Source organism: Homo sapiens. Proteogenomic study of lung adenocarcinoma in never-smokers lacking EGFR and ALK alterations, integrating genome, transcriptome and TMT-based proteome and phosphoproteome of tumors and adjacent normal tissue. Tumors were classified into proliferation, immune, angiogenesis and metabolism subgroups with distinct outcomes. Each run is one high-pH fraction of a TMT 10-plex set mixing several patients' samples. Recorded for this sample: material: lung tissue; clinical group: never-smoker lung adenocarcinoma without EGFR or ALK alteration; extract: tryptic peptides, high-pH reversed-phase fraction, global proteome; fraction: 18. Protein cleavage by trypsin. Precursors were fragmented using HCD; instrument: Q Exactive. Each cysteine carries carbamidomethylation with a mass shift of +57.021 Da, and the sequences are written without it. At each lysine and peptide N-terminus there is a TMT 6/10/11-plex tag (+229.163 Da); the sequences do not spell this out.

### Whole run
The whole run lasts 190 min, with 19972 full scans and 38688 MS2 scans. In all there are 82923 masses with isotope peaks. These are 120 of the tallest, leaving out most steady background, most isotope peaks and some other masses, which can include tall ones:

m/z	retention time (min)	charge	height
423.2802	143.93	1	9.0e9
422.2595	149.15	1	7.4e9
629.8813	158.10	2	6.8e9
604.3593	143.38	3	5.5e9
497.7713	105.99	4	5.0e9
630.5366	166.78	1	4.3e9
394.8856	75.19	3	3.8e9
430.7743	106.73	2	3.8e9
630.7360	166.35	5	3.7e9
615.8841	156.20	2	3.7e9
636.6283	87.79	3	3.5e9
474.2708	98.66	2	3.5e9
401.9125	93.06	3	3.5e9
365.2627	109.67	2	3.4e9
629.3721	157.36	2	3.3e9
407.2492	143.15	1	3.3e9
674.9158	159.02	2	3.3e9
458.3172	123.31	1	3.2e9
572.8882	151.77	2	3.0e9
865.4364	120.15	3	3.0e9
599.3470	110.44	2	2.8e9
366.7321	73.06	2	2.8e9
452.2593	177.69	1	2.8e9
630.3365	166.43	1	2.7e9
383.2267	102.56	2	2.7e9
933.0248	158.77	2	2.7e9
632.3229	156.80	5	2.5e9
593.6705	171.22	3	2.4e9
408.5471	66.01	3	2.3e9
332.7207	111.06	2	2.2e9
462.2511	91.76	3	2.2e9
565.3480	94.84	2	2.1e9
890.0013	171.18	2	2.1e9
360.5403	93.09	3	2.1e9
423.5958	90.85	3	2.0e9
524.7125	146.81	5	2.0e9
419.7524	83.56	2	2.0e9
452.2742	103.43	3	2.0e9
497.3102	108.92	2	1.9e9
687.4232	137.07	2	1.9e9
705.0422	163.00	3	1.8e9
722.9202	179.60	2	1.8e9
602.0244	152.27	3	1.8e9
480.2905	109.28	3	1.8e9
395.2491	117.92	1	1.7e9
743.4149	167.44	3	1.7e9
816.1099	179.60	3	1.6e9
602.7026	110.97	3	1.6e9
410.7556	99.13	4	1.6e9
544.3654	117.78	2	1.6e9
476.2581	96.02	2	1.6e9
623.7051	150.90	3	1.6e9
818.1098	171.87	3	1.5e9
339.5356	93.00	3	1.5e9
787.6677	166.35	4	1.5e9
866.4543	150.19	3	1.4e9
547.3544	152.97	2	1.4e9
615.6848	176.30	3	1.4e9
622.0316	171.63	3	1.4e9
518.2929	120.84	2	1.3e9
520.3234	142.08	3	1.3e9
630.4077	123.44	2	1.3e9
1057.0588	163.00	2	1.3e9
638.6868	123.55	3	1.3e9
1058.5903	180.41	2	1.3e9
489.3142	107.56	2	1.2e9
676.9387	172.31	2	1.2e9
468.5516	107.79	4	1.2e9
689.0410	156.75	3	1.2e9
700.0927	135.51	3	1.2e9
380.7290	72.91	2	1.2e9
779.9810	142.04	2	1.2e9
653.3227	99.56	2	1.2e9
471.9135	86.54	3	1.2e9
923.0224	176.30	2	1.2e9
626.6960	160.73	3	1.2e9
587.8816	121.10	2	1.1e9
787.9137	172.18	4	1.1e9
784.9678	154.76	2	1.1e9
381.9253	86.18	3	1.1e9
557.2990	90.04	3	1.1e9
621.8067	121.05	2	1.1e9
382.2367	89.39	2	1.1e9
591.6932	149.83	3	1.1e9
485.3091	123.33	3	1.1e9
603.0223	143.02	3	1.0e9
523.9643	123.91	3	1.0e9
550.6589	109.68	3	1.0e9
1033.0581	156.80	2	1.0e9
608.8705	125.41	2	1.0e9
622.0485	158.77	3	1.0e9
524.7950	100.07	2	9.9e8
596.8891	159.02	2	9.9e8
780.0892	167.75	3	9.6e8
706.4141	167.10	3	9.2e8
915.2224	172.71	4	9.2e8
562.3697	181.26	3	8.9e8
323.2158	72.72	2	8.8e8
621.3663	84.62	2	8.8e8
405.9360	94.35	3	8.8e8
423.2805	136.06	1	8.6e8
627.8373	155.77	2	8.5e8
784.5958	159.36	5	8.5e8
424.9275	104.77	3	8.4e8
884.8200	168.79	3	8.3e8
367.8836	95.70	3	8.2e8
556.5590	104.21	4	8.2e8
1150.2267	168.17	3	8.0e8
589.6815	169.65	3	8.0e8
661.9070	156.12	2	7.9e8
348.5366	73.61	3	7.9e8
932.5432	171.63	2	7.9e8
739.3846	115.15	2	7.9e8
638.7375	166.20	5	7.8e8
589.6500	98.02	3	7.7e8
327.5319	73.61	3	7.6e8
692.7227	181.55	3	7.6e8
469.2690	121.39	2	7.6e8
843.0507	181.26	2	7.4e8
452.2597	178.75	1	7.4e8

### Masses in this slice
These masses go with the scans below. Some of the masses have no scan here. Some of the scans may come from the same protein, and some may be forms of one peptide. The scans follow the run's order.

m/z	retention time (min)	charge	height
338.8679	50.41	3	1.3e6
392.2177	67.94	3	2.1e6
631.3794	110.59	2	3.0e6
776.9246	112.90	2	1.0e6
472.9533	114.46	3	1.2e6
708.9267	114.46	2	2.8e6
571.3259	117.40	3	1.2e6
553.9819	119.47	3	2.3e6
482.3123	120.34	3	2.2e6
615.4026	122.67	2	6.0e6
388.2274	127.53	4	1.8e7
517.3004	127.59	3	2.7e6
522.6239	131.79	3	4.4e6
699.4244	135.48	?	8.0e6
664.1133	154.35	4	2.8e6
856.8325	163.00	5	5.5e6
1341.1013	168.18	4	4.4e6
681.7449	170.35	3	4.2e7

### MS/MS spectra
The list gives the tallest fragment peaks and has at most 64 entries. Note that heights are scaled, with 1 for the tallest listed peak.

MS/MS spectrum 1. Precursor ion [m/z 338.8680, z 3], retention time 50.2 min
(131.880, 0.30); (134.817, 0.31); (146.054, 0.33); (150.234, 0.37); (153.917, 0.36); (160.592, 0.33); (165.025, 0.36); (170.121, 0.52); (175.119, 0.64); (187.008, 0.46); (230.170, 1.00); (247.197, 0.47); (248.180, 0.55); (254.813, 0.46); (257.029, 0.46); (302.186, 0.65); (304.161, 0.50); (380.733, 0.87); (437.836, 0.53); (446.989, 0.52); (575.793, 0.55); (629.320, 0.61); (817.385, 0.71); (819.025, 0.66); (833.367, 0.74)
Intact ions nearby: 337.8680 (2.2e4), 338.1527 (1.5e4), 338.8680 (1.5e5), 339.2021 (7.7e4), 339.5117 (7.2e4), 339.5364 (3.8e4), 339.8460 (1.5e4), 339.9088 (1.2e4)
Identified fragments: no ion series assigned
Possible peptides: no confident match

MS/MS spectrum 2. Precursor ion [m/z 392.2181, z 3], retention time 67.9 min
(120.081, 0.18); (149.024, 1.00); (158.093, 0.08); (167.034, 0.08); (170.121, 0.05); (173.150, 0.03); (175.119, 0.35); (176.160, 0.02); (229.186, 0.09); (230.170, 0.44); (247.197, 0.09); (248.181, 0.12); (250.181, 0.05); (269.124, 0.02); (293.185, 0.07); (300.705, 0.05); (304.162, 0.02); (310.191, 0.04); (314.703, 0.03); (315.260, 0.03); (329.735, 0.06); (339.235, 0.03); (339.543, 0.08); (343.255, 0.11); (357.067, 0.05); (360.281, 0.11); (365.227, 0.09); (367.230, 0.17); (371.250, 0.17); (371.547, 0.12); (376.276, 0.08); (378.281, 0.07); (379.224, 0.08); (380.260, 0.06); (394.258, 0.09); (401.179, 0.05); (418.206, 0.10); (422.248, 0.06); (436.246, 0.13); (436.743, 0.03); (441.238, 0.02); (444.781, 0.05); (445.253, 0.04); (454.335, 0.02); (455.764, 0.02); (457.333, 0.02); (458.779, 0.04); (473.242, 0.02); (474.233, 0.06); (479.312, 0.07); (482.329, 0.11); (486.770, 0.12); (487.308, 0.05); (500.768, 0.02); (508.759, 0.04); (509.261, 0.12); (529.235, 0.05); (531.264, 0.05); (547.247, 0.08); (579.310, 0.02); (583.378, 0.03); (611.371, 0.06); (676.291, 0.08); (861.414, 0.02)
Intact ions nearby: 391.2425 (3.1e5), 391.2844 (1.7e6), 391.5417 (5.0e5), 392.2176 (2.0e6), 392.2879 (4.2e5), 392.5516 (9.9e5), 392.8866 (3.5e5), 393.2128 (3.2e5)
Identified fragments: y1 175.119, y2 304.162, y3 418.206, y4 547.247, y5 676.291, b1 343.255, b2²⁺ 250.181, b3²⁺ 314.703, b4²⁺ 379.224, b5²⁺ 436.246, b6²⁺ 500.768, y1-NH3 158.093, y3-NH3 401.179, y4-H2O 529.235, b2-NH3 482.329, b3-NH3 611.371, a1 315.260, intact tag 230.170
Possible peptides:
  LREENER | 95%
Protein: Rab-interacting lysosomal protein (RILP, Q96NA2)

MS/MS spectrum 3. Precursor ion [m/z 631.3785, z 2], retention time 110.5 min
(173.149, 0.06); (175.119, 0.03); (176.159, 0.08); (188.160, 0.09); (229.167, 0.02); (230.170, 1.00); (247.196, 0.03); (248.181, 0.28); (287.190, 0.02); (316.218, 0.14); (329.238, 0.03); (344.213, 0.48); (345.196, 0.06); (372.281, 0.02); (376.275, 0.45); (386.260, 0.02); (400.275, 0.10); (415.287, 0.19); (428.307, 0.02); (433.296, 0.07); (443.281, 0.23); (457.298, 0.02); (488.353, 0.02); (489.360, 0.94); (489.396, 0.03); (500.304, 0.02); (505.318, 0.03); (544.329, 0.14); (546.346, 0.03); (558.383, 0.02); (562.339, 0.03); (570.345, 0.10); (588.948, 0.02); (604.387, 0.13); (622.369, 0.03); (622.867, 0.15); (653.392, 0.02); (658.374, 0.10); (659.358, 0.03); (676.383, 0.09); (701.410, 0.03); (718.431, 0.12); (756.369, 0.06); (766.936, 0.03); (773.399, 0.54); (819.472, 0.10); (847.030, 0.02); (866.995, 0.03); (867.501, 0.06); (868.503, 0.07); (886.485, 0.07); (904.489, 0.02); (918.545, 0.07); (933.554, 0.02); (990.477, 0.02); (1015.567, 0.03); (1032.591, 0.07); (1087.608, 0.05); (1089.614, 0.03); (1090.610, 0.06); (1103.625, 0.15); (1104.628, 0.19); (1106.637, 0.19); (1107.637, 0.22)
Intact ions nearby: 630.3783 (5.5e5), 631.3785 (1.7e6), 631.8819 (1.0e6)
Identified fragments: y1 376.275, y2 489.360, y3 604.387, y4 718.431, y5 819.472, y6 918.545, b1 344.213, b2 443.281, b3 544.329, b4 658.374, b5 773.399, b6 886.485, y4-NH3 701.410, b5-NH3 756.369, a1 316.218, a2 415.287, parent-H2O²⁺ 622.369, parent-NH3²⁺ 622.867, intact tag 230.170
Possible peptides:
  NVTNN(deam)LK | 99%
Protein: Tropomyosin alpha-3 chain (TPM3, P06753) (or a close relative)

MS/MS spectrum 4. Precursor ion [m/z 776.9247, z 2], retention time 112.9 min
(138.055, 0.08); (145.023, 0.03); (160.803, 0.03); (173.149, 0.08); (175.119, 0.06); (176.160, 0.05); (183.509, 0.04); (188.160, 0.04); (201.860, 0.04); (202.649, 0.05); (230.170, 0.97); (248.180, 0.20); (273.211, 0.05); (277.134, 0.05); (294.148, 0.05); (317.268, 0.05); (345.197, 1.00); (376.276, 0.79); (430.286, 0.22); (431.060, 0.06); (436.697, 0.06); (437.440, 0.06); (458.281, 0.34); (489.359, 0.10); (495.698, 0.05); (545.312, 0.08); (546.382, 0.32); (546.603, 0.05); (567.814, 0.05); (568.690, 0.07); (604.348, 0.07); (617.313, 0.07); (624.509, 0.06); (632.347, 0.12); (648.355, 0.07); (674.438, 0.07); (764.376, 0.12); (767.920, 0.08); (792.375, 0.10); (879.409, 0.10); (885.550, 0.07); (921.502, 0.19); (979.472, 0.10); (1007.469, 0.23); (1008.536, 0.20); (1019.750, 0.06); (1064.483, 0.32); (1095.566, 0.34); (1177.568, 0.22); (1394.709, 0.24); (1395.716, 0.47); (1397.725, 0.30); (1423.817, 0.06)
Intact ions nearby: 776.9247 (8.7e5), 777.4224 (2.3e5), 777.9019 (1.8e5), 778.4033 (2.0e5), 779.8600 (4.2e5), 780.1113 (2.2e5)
Identified fragments: y1 376.276, y2 489.359, y3 546.382, y4 674.438, y6 921.502, y7 1008.536, y8 1095.566, b1 345.197, b2 458.281, b3 545.312, b4 632.347, b5 792.375, b6 879.409, b7 1007.469, b8 1064.483, b9 1177.568, a2 430.286, a4 604.348, a5 764.376, a7 979.472, parent-H2O²⁺ 767.920, intact tag 230.170
Possible peptides:
  DISSCSQGIK | 99%
Protein: TBC1 domain family member 4 (TBC1D4, O60343)

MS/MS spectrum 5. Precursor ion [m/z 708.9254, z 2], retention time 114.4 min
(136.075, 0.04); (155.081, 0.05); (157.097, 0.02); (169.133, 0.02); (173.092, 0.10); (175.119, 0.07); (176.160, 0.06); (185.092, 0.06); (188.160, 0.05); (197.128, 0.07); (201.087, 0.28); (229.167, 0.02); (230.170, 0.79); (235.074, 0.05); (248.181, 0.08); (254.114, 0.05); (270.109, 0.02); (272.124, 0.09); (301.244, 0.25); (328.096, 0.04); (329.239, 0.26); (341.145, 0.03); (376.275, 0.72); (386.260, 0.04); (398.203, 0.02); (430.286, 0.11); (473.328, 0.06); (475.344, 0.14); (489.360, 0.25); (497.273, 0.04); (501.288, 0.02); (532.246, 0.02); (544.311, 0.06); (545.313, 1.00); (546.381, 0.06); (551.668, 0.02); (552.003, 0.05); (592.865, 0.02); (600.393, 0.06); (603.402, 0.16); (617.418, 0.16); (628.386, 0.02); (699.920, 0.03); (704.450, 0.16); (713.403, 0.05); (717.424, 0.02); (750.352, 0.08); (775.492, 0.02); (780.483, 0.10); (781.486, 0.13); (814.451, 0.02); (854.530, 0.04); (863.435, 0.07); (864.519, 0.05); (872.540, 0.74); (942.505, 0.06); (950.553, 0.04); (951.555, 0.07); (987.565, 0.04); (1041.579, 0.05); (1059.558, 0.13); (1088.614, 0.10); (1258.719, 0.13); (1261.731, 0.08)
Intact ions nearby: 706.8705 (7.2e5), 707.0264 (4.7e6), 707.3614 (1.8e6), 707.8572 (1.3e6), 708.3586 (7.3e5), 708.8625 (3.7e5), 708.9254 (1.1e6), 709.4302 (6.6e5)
Identified fragments: y1 376.275, y2 475.344, y3 546.381, y4 603.402, y5 704.450, y6 775.492, y7 872.540, y8 987.565, y9 1088.614, b1 329.239, b2 430.286, b3 545.313, b5 713.403, b6 814.451, b8 942.505, b9 1041.579, y7-H2O 854.530, a1 301.244, parent-H2O²⁺ 699.920, internal AT-H2O 155.081, internal AT 173.092, internal PATGA 398.203, internal PATGAV 497.273, intact tag 230.170
Possible peptides:
  VTDPATGAVK | 99%
Protein: Very long-chain specific acyl-CoA dehydrogenase, mitochondrial (ACADVL, P49748)

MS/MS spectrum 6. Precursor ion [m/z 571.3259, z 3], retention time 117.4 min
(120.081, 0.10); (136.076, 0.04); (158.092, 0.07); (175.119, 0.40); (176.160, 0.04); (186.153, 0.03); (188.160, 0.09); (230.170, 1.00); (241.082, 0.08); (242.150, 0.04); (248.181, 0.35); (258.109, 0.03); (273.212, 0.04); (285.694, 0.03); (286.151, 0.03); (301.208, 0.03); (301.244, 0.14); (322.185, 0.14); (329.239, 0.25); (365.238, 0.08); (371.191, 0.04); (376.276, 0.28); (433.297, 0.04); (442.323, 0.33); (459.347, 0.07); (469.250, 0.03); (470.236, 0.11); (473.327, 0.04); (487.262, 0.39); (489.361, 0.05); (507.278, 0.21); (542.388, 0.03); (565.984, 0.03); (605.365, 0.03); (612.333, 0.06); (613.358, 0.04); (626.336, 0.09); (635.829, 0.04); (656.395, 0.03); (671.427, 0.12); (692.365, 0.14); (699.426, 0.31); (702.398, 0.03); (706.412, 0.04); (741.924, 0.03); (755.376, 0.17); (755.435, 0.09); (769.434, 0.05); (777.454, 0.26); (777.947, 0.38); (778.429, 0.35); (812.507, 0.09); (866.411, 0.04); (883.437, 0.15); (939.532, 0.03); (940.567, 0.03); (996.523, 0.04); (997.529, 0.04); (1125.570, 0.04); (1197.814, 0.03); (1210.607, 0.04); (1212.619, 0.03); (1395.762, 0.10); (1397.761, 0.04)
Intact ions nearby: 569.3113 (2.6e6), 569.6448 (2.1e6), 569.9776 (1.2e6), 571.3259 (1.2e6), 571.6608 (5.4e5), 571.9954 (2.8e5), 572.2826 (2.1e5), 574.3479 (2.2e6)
Identified fragments: y1 175.119, y4 487.262, y5²⁺ 322.185, y8²⁺ 507.278, y10²⁺ 635.829, y11²⁺ 692.365, b1 329.239, b2 442.323, b4 699.426, b5 812.507, b6 940.567, b8²⁺ 613.358, b11²⁺ 769.434, y1-NH3 158.092, y2-NH3 286.151, y4-H2O 469.250, y4-NH3 470.236, y5-NH3 626.336, y6-NH3 755.376, y7-NH3 883.437, y8-NH3 996.523, y9-NH3 1125.570, a1 301.244, a3 542.388, a4 671.427, internal LQ 242.150, internal QE 258.109, internal LQE 371.191, intact tag 230.170, y8-NH3 isotope 997.529
Possible peptides:
  VLQELQERPSQR | 99%
Protein: TBC1 domain family member 30 (TBC1D30, Q9Y2I9)

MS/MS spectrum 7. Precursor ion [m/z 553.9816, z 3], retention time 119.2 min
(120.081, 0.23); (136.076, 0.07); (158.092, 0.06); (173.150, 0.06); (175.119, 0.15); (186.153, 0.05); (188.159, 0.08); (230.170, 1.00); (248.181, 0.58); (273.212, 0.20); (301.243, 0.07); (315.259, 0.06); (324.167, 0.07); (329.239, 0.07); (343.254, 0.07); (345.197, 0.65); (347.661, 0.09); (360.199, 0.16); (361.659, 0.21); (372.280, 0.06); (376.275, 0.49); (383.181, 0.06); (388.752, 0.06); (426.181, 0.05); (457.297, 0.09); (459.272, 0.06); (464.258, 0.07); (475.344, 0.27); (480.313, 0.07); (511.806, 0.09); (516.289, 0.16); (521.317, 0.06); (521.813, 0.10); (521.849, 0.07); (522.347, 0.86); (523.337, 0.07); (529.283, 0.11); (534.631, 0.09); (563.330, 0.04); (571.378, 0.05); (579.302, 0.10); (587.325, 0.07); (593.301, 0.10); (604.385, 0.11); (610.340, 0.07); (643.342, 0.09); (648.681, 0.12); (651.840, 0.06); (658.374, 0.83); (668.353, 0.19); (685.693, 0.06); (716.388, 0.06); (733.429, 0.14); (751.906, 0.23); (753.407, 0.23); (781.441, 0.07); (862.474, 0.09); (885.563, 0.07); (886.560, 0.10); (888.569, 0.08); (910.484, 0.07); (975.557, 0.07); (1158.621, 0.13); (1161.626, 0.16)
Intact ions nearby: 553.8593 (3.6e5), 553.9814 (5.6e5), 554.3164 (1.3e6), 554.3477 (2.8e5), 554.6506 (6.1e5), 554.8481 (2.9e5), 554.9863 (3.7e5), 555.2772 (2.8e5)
Identified fragments: y1 376.275, y2 475.344, y3 604.385, y4 733.429, y5 862.474, y6 975.557, y9²⁺ 658.374, b1 345.197, b3 529.283, b6²⁺ 464.258, b8²⁺ 593.301, b4-NH3 668.353, b5-NH3 781.441, b6-NH3 910.484, intact tag 230.170
Possible peptides:
  DPSRLEEEVK | 99%
Protein: GTPase IMAP family member 8 (GIMAP8, Q8ND71)

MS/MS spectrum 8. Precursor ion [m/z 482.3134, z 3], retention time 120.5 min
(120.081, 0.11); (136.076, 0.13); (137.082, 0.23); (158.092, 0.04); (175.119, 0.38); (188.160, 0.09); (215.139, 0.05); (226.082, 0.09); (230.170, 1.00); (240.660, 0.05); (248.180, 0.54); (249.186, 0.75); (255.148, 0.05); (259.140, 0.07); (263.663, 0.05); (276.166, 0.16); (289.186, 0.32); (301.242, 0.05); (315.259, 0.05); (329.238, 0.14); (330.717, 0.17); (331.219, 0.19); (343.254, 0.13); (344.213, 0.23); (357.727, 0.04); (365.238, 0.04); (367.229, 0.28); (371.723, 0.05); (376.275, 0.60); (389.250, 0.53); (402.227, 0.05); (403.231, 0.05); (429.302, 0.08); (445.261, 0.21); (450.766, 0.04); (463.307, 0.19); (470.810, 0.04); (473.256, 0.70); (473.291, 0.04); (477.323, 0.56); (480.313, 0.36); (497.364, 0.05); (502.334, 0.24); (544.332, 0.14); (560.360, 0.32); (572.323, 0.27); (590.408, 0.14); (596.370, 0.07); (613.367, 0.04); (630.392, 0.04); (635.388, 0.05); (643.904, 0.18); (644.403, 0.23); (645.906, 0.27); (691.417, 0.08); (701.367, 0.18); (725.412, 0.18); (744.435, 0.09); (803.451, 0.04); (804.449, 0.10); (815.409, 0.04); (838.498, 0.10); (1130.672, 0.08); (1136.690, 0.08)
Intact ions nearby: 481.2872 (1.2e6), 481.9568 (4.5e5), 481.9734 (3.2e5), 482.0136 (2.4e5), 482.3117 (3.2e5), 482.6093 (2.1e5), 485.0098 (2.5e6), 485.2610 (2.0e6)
Identified fragments: y1 376.275, y2 477.323, y3 590.408, b1 343.254, b4²⁺ 371.723, b3-NH3 596.370, b4-NH3 725.412, b5-NH3 838.498, a1 315.259, a2 429.302, intact tag 230.170
Possible peptides:
  INRELLTK | 99%
Protein: Probable arginine--tRNA ligase, mitochondrial (RARS2, Q5T160)

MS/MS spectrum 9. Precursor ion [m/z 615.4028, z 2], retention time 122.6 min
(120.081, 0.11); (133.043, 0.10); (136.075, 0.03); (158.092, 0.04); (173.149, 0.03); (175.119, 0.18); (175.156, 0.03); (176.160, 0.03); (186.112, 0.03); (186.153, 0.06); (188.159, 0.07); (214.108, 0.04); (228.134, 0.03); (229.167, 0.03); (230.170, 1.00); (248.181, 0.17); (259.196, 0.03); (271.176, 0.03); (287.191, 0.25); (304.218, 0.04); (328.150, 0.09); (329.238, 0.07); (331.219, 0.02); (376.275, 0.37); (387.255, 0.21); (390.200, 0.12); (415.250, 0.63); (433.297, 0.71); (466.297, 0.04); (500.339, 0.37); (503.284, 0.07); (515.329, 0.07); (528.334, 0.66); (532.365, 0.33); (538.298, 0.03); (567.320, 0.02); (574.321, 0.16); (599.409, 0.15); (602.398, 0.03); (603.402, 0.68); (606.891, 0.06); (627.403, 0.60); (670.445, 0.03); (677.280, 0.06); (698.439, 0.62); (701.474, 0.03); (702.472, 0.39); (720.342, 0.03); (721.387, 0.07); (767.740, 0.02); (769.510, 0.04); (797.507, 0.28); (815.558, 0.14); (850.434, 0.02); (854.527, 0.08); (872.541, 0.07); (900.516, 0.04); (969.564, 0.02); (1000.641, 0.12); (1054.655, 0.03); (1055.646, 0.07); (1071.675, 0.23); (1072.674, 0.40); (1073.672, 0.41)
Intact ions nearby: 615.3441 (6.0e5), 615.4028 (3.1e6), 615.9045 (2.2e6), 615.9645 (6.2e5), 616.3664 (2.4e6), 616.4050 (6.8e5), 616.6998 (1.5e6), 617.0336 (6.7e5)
Identified fragments: y1 376.275, y2 433.297, y3 532.365, y4 603.402, y5 702.472, y6 815.558, b1 287.191, b2 415.250, b3 528.334, b4 627.403, b5 698.439, b6 797.507, b7 854.527, a1 259.196, a2 387.255, a3 500.339, a4 599.409, a5 670.445, a6 769.510, parent-NH3²⁺ 606.891, internal AVG 228.134, intact tag 230.170
Possible peptides:
  GQLVAVGK | 99%
Protein: CD109 antigen (CD109, Q6YHK3)

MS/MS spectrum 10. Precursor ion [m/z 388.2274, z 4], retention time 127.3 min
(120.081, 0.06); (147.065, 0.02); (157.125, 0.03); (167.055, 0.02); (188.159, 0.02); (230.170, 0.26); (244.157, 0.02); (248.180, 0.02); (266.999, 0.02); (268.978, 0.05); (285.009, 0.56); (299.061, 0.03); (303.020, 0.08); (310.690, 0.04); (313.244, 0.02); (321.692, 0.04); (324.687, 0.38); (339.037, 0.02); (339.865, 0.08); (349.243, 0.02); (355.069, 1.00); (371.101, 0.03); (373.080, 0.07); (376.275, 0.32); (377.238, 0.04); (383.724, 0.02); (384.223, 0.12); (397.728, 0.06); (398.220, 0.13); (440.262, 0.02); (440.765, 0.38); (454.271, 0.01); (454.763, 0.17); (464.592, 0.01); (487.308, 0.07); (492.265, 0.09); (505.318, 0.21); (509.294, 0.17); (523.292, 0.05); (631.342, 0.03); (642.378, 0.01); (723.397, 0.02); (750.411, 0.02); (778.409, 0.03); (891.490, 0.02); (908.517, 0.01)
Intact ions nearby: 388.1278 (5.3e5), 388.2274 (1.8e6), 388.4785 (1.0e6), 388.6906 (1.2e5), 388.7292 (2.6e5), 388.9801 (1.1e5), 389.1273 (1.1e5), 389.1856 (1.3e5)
Identified fragments: y1 376.275, y2 505.318, y3 642.378, y3²⁺ 321.692, b1 377.238, b2 492.265, b3²⁺ 324.687, b4²⁺ 398.220, b5 908.517, b5²⁺ 454.763, b6²⁺ 523.292, y2-H2O 487.308, y2-H2O²⁺ 244.157, b3-NH3 631.342, b4-NH3 778.409, b5-NH3 891.490, a1 349.243, parent-H2O⁴⁺ 383.724, imm. F 120.081, intact tag 230.170
Possible peptides:
  FDRFLHEK | 99%
Protein: Receptor expression-enhancing protein 5 (REEP5, Q00765)

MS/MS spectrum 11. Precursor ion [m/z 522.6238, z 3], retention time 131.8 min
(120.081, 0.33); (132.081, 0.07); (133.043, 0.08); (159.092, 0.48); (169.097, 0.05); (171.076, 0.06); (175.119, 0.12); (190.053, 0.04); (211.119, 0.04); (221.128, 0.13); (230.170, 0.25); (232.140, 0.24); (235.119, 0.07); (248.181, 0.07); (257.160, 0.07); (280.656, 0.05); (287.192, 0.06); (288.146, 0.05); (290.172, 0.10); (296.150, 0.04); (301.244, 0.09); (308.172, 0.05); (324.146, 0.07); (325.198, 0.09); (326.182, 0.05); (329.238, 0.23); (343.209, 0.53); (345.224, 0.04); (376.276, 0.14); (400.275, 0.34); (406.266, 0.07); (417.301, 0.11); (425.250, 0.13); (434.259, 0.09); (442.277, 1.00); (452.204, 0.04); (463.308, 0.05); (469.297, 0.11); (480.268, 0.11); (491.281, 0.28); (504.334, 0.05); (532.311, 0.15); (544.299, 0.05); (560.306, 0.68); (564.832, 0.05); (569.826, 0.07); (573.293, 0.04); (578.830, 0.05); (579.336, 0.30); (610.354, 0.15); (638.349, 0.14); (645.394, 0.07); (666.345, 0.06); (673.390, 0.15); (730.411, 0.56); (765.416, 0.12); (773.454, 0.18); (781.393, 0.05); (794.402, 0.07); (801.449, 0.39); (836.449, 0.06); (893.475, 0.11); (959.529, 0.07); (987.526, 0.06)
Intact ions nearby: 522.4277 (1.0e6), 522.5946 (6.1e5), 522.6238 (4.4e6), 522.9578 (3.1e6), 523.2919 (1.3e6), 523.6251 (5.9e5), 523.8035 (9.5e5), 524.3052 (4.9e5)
Identified fragments: y3 345.224, y4 442.277, y5 579.336, y5²⁺ 290.172, y6 765.416, y7 836.449, y8 893.475, b1 329.238, b2 400.275, b3 560.306, b4 673.390, b5 730.411, b6 801.449, b7 987.526, y2-NH3 257.160, y4-NH3 425.250, a1 301.244, a3 532.311, a4 645.394, a6 773.454, a7 959.529, internal PA 169.097, internal HP 235.119, internal WH-CO 296.150, internal WH 324.146, internal PAR 325.198, internal GAWH 452.204, imm. C(cam) 133.043, imm. W 159.092, intact tag 230.170
Possible peptides:
  VACIGAWHPARV | 99%
Protein: Large ribosomal subunit protein uL3 (RPL3, P39023) (or a close relative)

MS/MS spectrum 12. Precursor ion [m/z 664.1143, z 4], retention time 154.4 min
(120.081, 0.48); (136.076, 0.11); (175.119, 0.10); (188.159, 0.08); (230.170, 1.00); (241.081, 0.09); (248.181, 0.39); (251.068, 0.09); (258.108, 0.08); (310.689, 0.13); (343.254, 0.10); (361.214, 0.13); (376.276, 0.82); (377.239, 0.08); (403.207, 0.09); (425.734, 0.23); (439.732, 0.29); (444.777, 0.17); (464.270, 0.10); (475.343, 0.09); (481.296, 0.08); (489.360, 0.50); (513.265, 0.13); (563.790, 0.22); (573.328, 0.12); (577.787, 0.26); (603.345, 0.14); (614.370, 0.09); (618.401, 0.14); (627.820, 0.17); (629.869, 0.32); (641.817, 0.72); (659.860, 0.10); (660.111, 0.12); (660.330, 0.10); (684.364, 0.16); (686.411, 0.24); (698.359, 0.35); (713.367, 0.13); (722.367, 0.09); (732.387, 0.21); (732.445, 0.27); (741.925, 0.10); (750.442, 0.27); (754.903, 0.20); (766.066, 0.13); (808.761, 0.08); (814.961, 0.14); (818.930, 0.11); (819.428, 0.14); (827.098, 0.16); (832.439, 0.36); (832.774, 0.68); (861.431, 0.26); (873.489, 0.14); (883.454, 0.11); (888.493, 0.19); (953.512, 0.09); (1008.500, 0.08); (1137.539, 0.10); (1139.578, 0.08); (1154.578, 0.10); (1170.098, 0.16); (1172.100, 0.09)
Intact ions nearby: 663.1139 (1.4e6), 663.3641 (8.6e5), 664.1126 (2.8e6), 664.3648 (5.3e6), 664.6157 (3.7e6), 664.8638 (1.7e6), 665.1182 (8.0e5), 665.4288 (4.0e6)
Identified fragments: y1 376.276, y2 489.360, y3 618.401, y4 732.445, y5²⁺ 444.777, y7²⁺ 573.328, y8²⁺ 629.869, y9²⁺ 686.411, y10²⁺ 750.442, y11²⁺ 814.961, y12²⁺ 888.493, b1 377.239, b2 464.270, b3²⁺ 310.689, b5²⁺ 439.732, b6²⁺ 513.265, b7 1154.578, b7²⁺ 577.787, b8²⁺ 641.817, b9²⁺ 698.359, b10²⁺ 754.903, b11²⁺ 818.930, b12²⁺ 883.454, b15³⁺ 722.367, b16²⁺ 1139.578, y10-NH3²⁺ 741.925, b3-NH3 603.345, b4-NH3 732.387, b5-NH3 861.431, b6-NH3 1008.500, b7-NH3 1137.539, parent-NH3⁴⁺ 659.860, internal EQ 258.108, imm. F 120.081, intact tag 230.170, parent-NH3⁴⁺ isotope 660.111, b11²⁺ isotope 819.428
Possible peptides:
  FSREEFEQILQERNELK | 99%
Protein: Rab-interacting lysosomal protein (RILP, Q96NA2)

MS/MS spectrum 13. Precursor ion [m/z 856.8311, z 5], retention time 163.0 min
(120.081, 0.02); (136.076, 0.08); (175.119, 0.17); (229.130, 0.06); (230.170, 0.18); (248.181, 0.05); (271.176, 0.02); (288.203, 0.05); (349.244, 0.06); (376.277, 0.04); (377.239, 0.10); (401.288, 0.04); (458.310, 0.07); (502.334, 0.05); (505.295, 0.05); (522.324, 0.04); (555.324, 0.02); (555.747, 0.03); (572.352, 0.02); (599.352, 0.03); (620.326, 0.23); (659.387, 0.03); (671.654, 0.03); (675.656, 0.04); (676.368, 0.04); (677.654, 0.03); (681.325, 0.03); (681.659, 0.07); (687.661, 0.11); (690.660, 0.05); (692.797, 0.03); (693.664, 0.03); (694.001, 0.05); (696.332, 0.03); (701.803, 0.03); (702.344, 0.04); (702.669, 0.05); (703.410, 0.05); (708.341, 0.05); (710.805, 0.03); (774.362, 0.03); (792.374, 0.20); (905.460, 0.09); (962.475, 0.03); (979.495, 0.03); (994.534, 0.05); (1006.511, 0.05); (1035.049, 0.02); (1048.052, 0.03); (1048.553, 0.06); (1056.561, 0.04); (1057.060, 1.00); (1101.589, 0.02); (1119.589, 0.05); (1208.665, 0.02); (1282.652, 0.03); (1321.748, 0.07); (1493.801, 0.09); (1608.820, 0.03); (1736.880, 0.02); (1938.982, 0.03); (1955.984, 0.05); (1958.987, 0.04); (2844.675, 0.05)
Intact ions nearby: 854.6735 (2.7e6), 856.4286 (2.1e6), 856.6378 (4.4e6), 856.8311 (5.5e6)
Identified fragments: no ion series assigned
Possible peptides: not identified

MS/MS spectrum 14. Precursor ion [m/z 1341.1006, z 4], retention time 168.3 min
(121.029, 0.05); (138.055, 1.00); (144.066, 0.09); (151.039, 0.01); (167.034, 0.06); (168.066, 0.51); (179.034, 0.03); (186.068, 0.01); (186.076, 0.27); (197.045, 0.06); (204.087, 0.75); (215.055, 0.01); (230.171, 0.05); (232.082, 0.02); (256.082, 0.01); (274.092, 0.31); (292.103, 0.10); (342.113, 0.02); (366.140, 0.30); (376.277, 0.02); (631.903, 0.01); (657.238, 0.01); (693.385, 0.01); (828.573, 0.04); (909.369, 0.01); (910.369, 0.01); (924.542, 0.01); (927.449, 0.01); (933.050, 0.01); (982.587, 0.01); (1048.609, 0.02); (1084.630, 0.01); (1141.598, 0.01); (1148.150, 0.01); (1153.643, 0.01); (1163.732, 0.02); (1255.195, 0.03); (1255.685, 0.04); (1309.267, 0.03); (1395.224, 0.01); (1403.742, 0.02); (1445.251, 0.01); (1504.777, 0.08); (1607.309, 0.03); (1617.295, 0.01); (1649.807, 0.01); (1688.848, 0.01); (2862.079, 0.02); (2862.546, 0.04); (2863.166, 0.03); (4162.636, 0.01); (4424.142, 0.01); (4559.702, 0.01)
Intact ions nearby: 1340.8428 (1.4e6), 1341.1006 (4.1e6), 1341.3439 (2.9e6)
Identified fragments: no ion series assigned
Possible peptides: no peptide assigned

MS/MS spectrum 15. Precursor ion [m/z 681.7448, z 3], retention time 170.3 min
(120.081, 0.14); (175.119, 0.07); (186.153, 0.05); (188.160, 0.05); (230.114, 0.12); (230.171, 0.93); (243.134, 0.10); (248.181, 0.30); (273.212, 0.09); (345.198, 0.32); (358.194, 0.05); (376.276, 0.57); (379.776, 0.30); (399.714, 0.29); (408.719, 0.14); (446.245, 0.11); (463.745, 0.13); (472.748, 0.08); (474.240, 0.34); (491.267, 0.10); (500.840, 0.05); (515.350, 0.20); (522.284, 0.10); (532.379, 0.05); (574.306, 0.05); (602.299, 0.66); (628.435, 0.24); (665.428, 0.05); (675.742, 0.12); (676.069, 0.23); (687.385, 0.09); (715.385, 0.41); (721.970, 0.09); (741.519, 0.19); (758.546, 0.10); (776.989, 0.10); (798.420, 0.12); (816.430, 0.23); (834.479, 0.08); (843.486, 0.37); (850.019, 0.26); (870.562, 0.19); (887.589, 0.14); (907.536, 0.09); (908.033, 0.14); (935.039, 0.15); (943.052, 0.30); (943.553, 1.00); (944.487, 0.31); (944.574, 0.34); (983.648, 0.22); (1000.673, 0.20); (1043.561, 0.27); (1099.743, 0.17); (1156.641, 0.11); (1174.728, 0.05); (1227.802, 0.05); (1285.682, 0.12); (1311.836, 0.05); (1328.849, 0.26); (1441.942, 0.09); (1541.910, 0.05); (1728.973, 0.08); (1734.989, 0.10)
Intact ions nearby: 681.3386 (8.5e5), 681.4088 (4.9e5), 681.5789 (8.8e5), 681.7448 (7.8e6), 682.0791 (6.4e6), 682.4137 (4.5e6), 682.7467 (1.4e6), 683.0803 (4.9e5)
Identified fragments: y1 376.276, y2 532.379, y4 758.546, y4²⁺ 379.776, y5 887.589, y6 1000.673, y6²⁺ 500.840, y7 1099.743, y8 1227.802, y9 1328.849, y10 1441.942, y12²⁺ 850.019, b1 345.198, b2 474.240, b3 602.299, b4 715.385, b5 816.430, b6 944.487, b7 1043.561, b8 1156.641, b9 1285.682, b12²⁺ 834.479, y2-NH3 515.350, y3-NH3 628.435, y4-NH3 741.519, y5-NH3 870.562, y6-NH3 983.648, y11-NH3²⁺ 776.989, b5-H2O 798.420, a2 446.245, a3 574.306, a4 687.385, parent-H2O³⁺ 675.742, parent-NH3³⁺ 676.069, internal TQ 230.114, internal LE 243.134, intact tag 230.171
Possible peptides:
  DEQITQVLELLRK | 99%
Protein: GTPase IMAP family member 8 (GIMAP8, Q8ND71)

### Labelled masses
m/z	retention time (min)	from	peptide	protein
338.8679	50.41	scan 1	unknown	-
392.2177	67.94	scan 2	LREENER	RILP
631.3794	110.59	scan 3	NVTNN(deam)LK	TPM3 (or a close relative)
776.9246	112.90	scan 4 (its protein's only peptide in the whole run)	DISSCSQGIK	TBC1D4 (rests on one peptide)
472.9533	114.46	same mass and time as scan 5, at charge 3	VTDPATGAVK	ACADVL
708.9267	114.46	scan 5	VTDPATGAVK	ACADVL
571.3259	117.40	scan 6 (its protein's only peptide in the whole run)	VLQELQERPSQR	TBC1D30 (rests on one peptide)
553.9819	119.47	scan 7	DPSRLEEEVK	GIMAP8
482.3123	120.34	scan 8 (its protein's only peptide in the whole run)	INRELLTK	RARS2 (rests on one peptide)
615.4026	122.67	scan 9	GQLVAVGK	CD109
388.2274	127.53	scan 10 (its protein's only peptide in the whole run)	FDRFLHEK	REEP5 (rests on one peptide)
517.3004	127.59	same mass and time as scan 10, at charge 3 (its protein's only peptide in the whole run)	FDRFLHEK	REEP5 (rests on one peptide)
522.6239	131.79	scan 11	VACIGAWHPARV	RPL3 (or a close relative)
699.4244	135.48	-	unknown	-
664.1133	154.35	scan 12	FSREEFEQILQERNELK	RILP
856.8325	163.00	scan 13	unknown	-
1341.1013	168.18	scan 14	unknown	-
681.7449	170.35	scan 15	DEQITQVLELLRK	GIMAP8

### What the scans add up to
- Scans 2 and 12: 2 peptides of Rab-interacting lysosomal protein (RILP, Q96NA2). These scans cover residues 91-97 and 243-259 of its 401 residues.
- Scans 7 and 15: 2 peptides of GTPase IMAP family member 8 (GIMAP8, Q8ND71). These scans cover residues 176-188 and 506-515 of its 665 residues.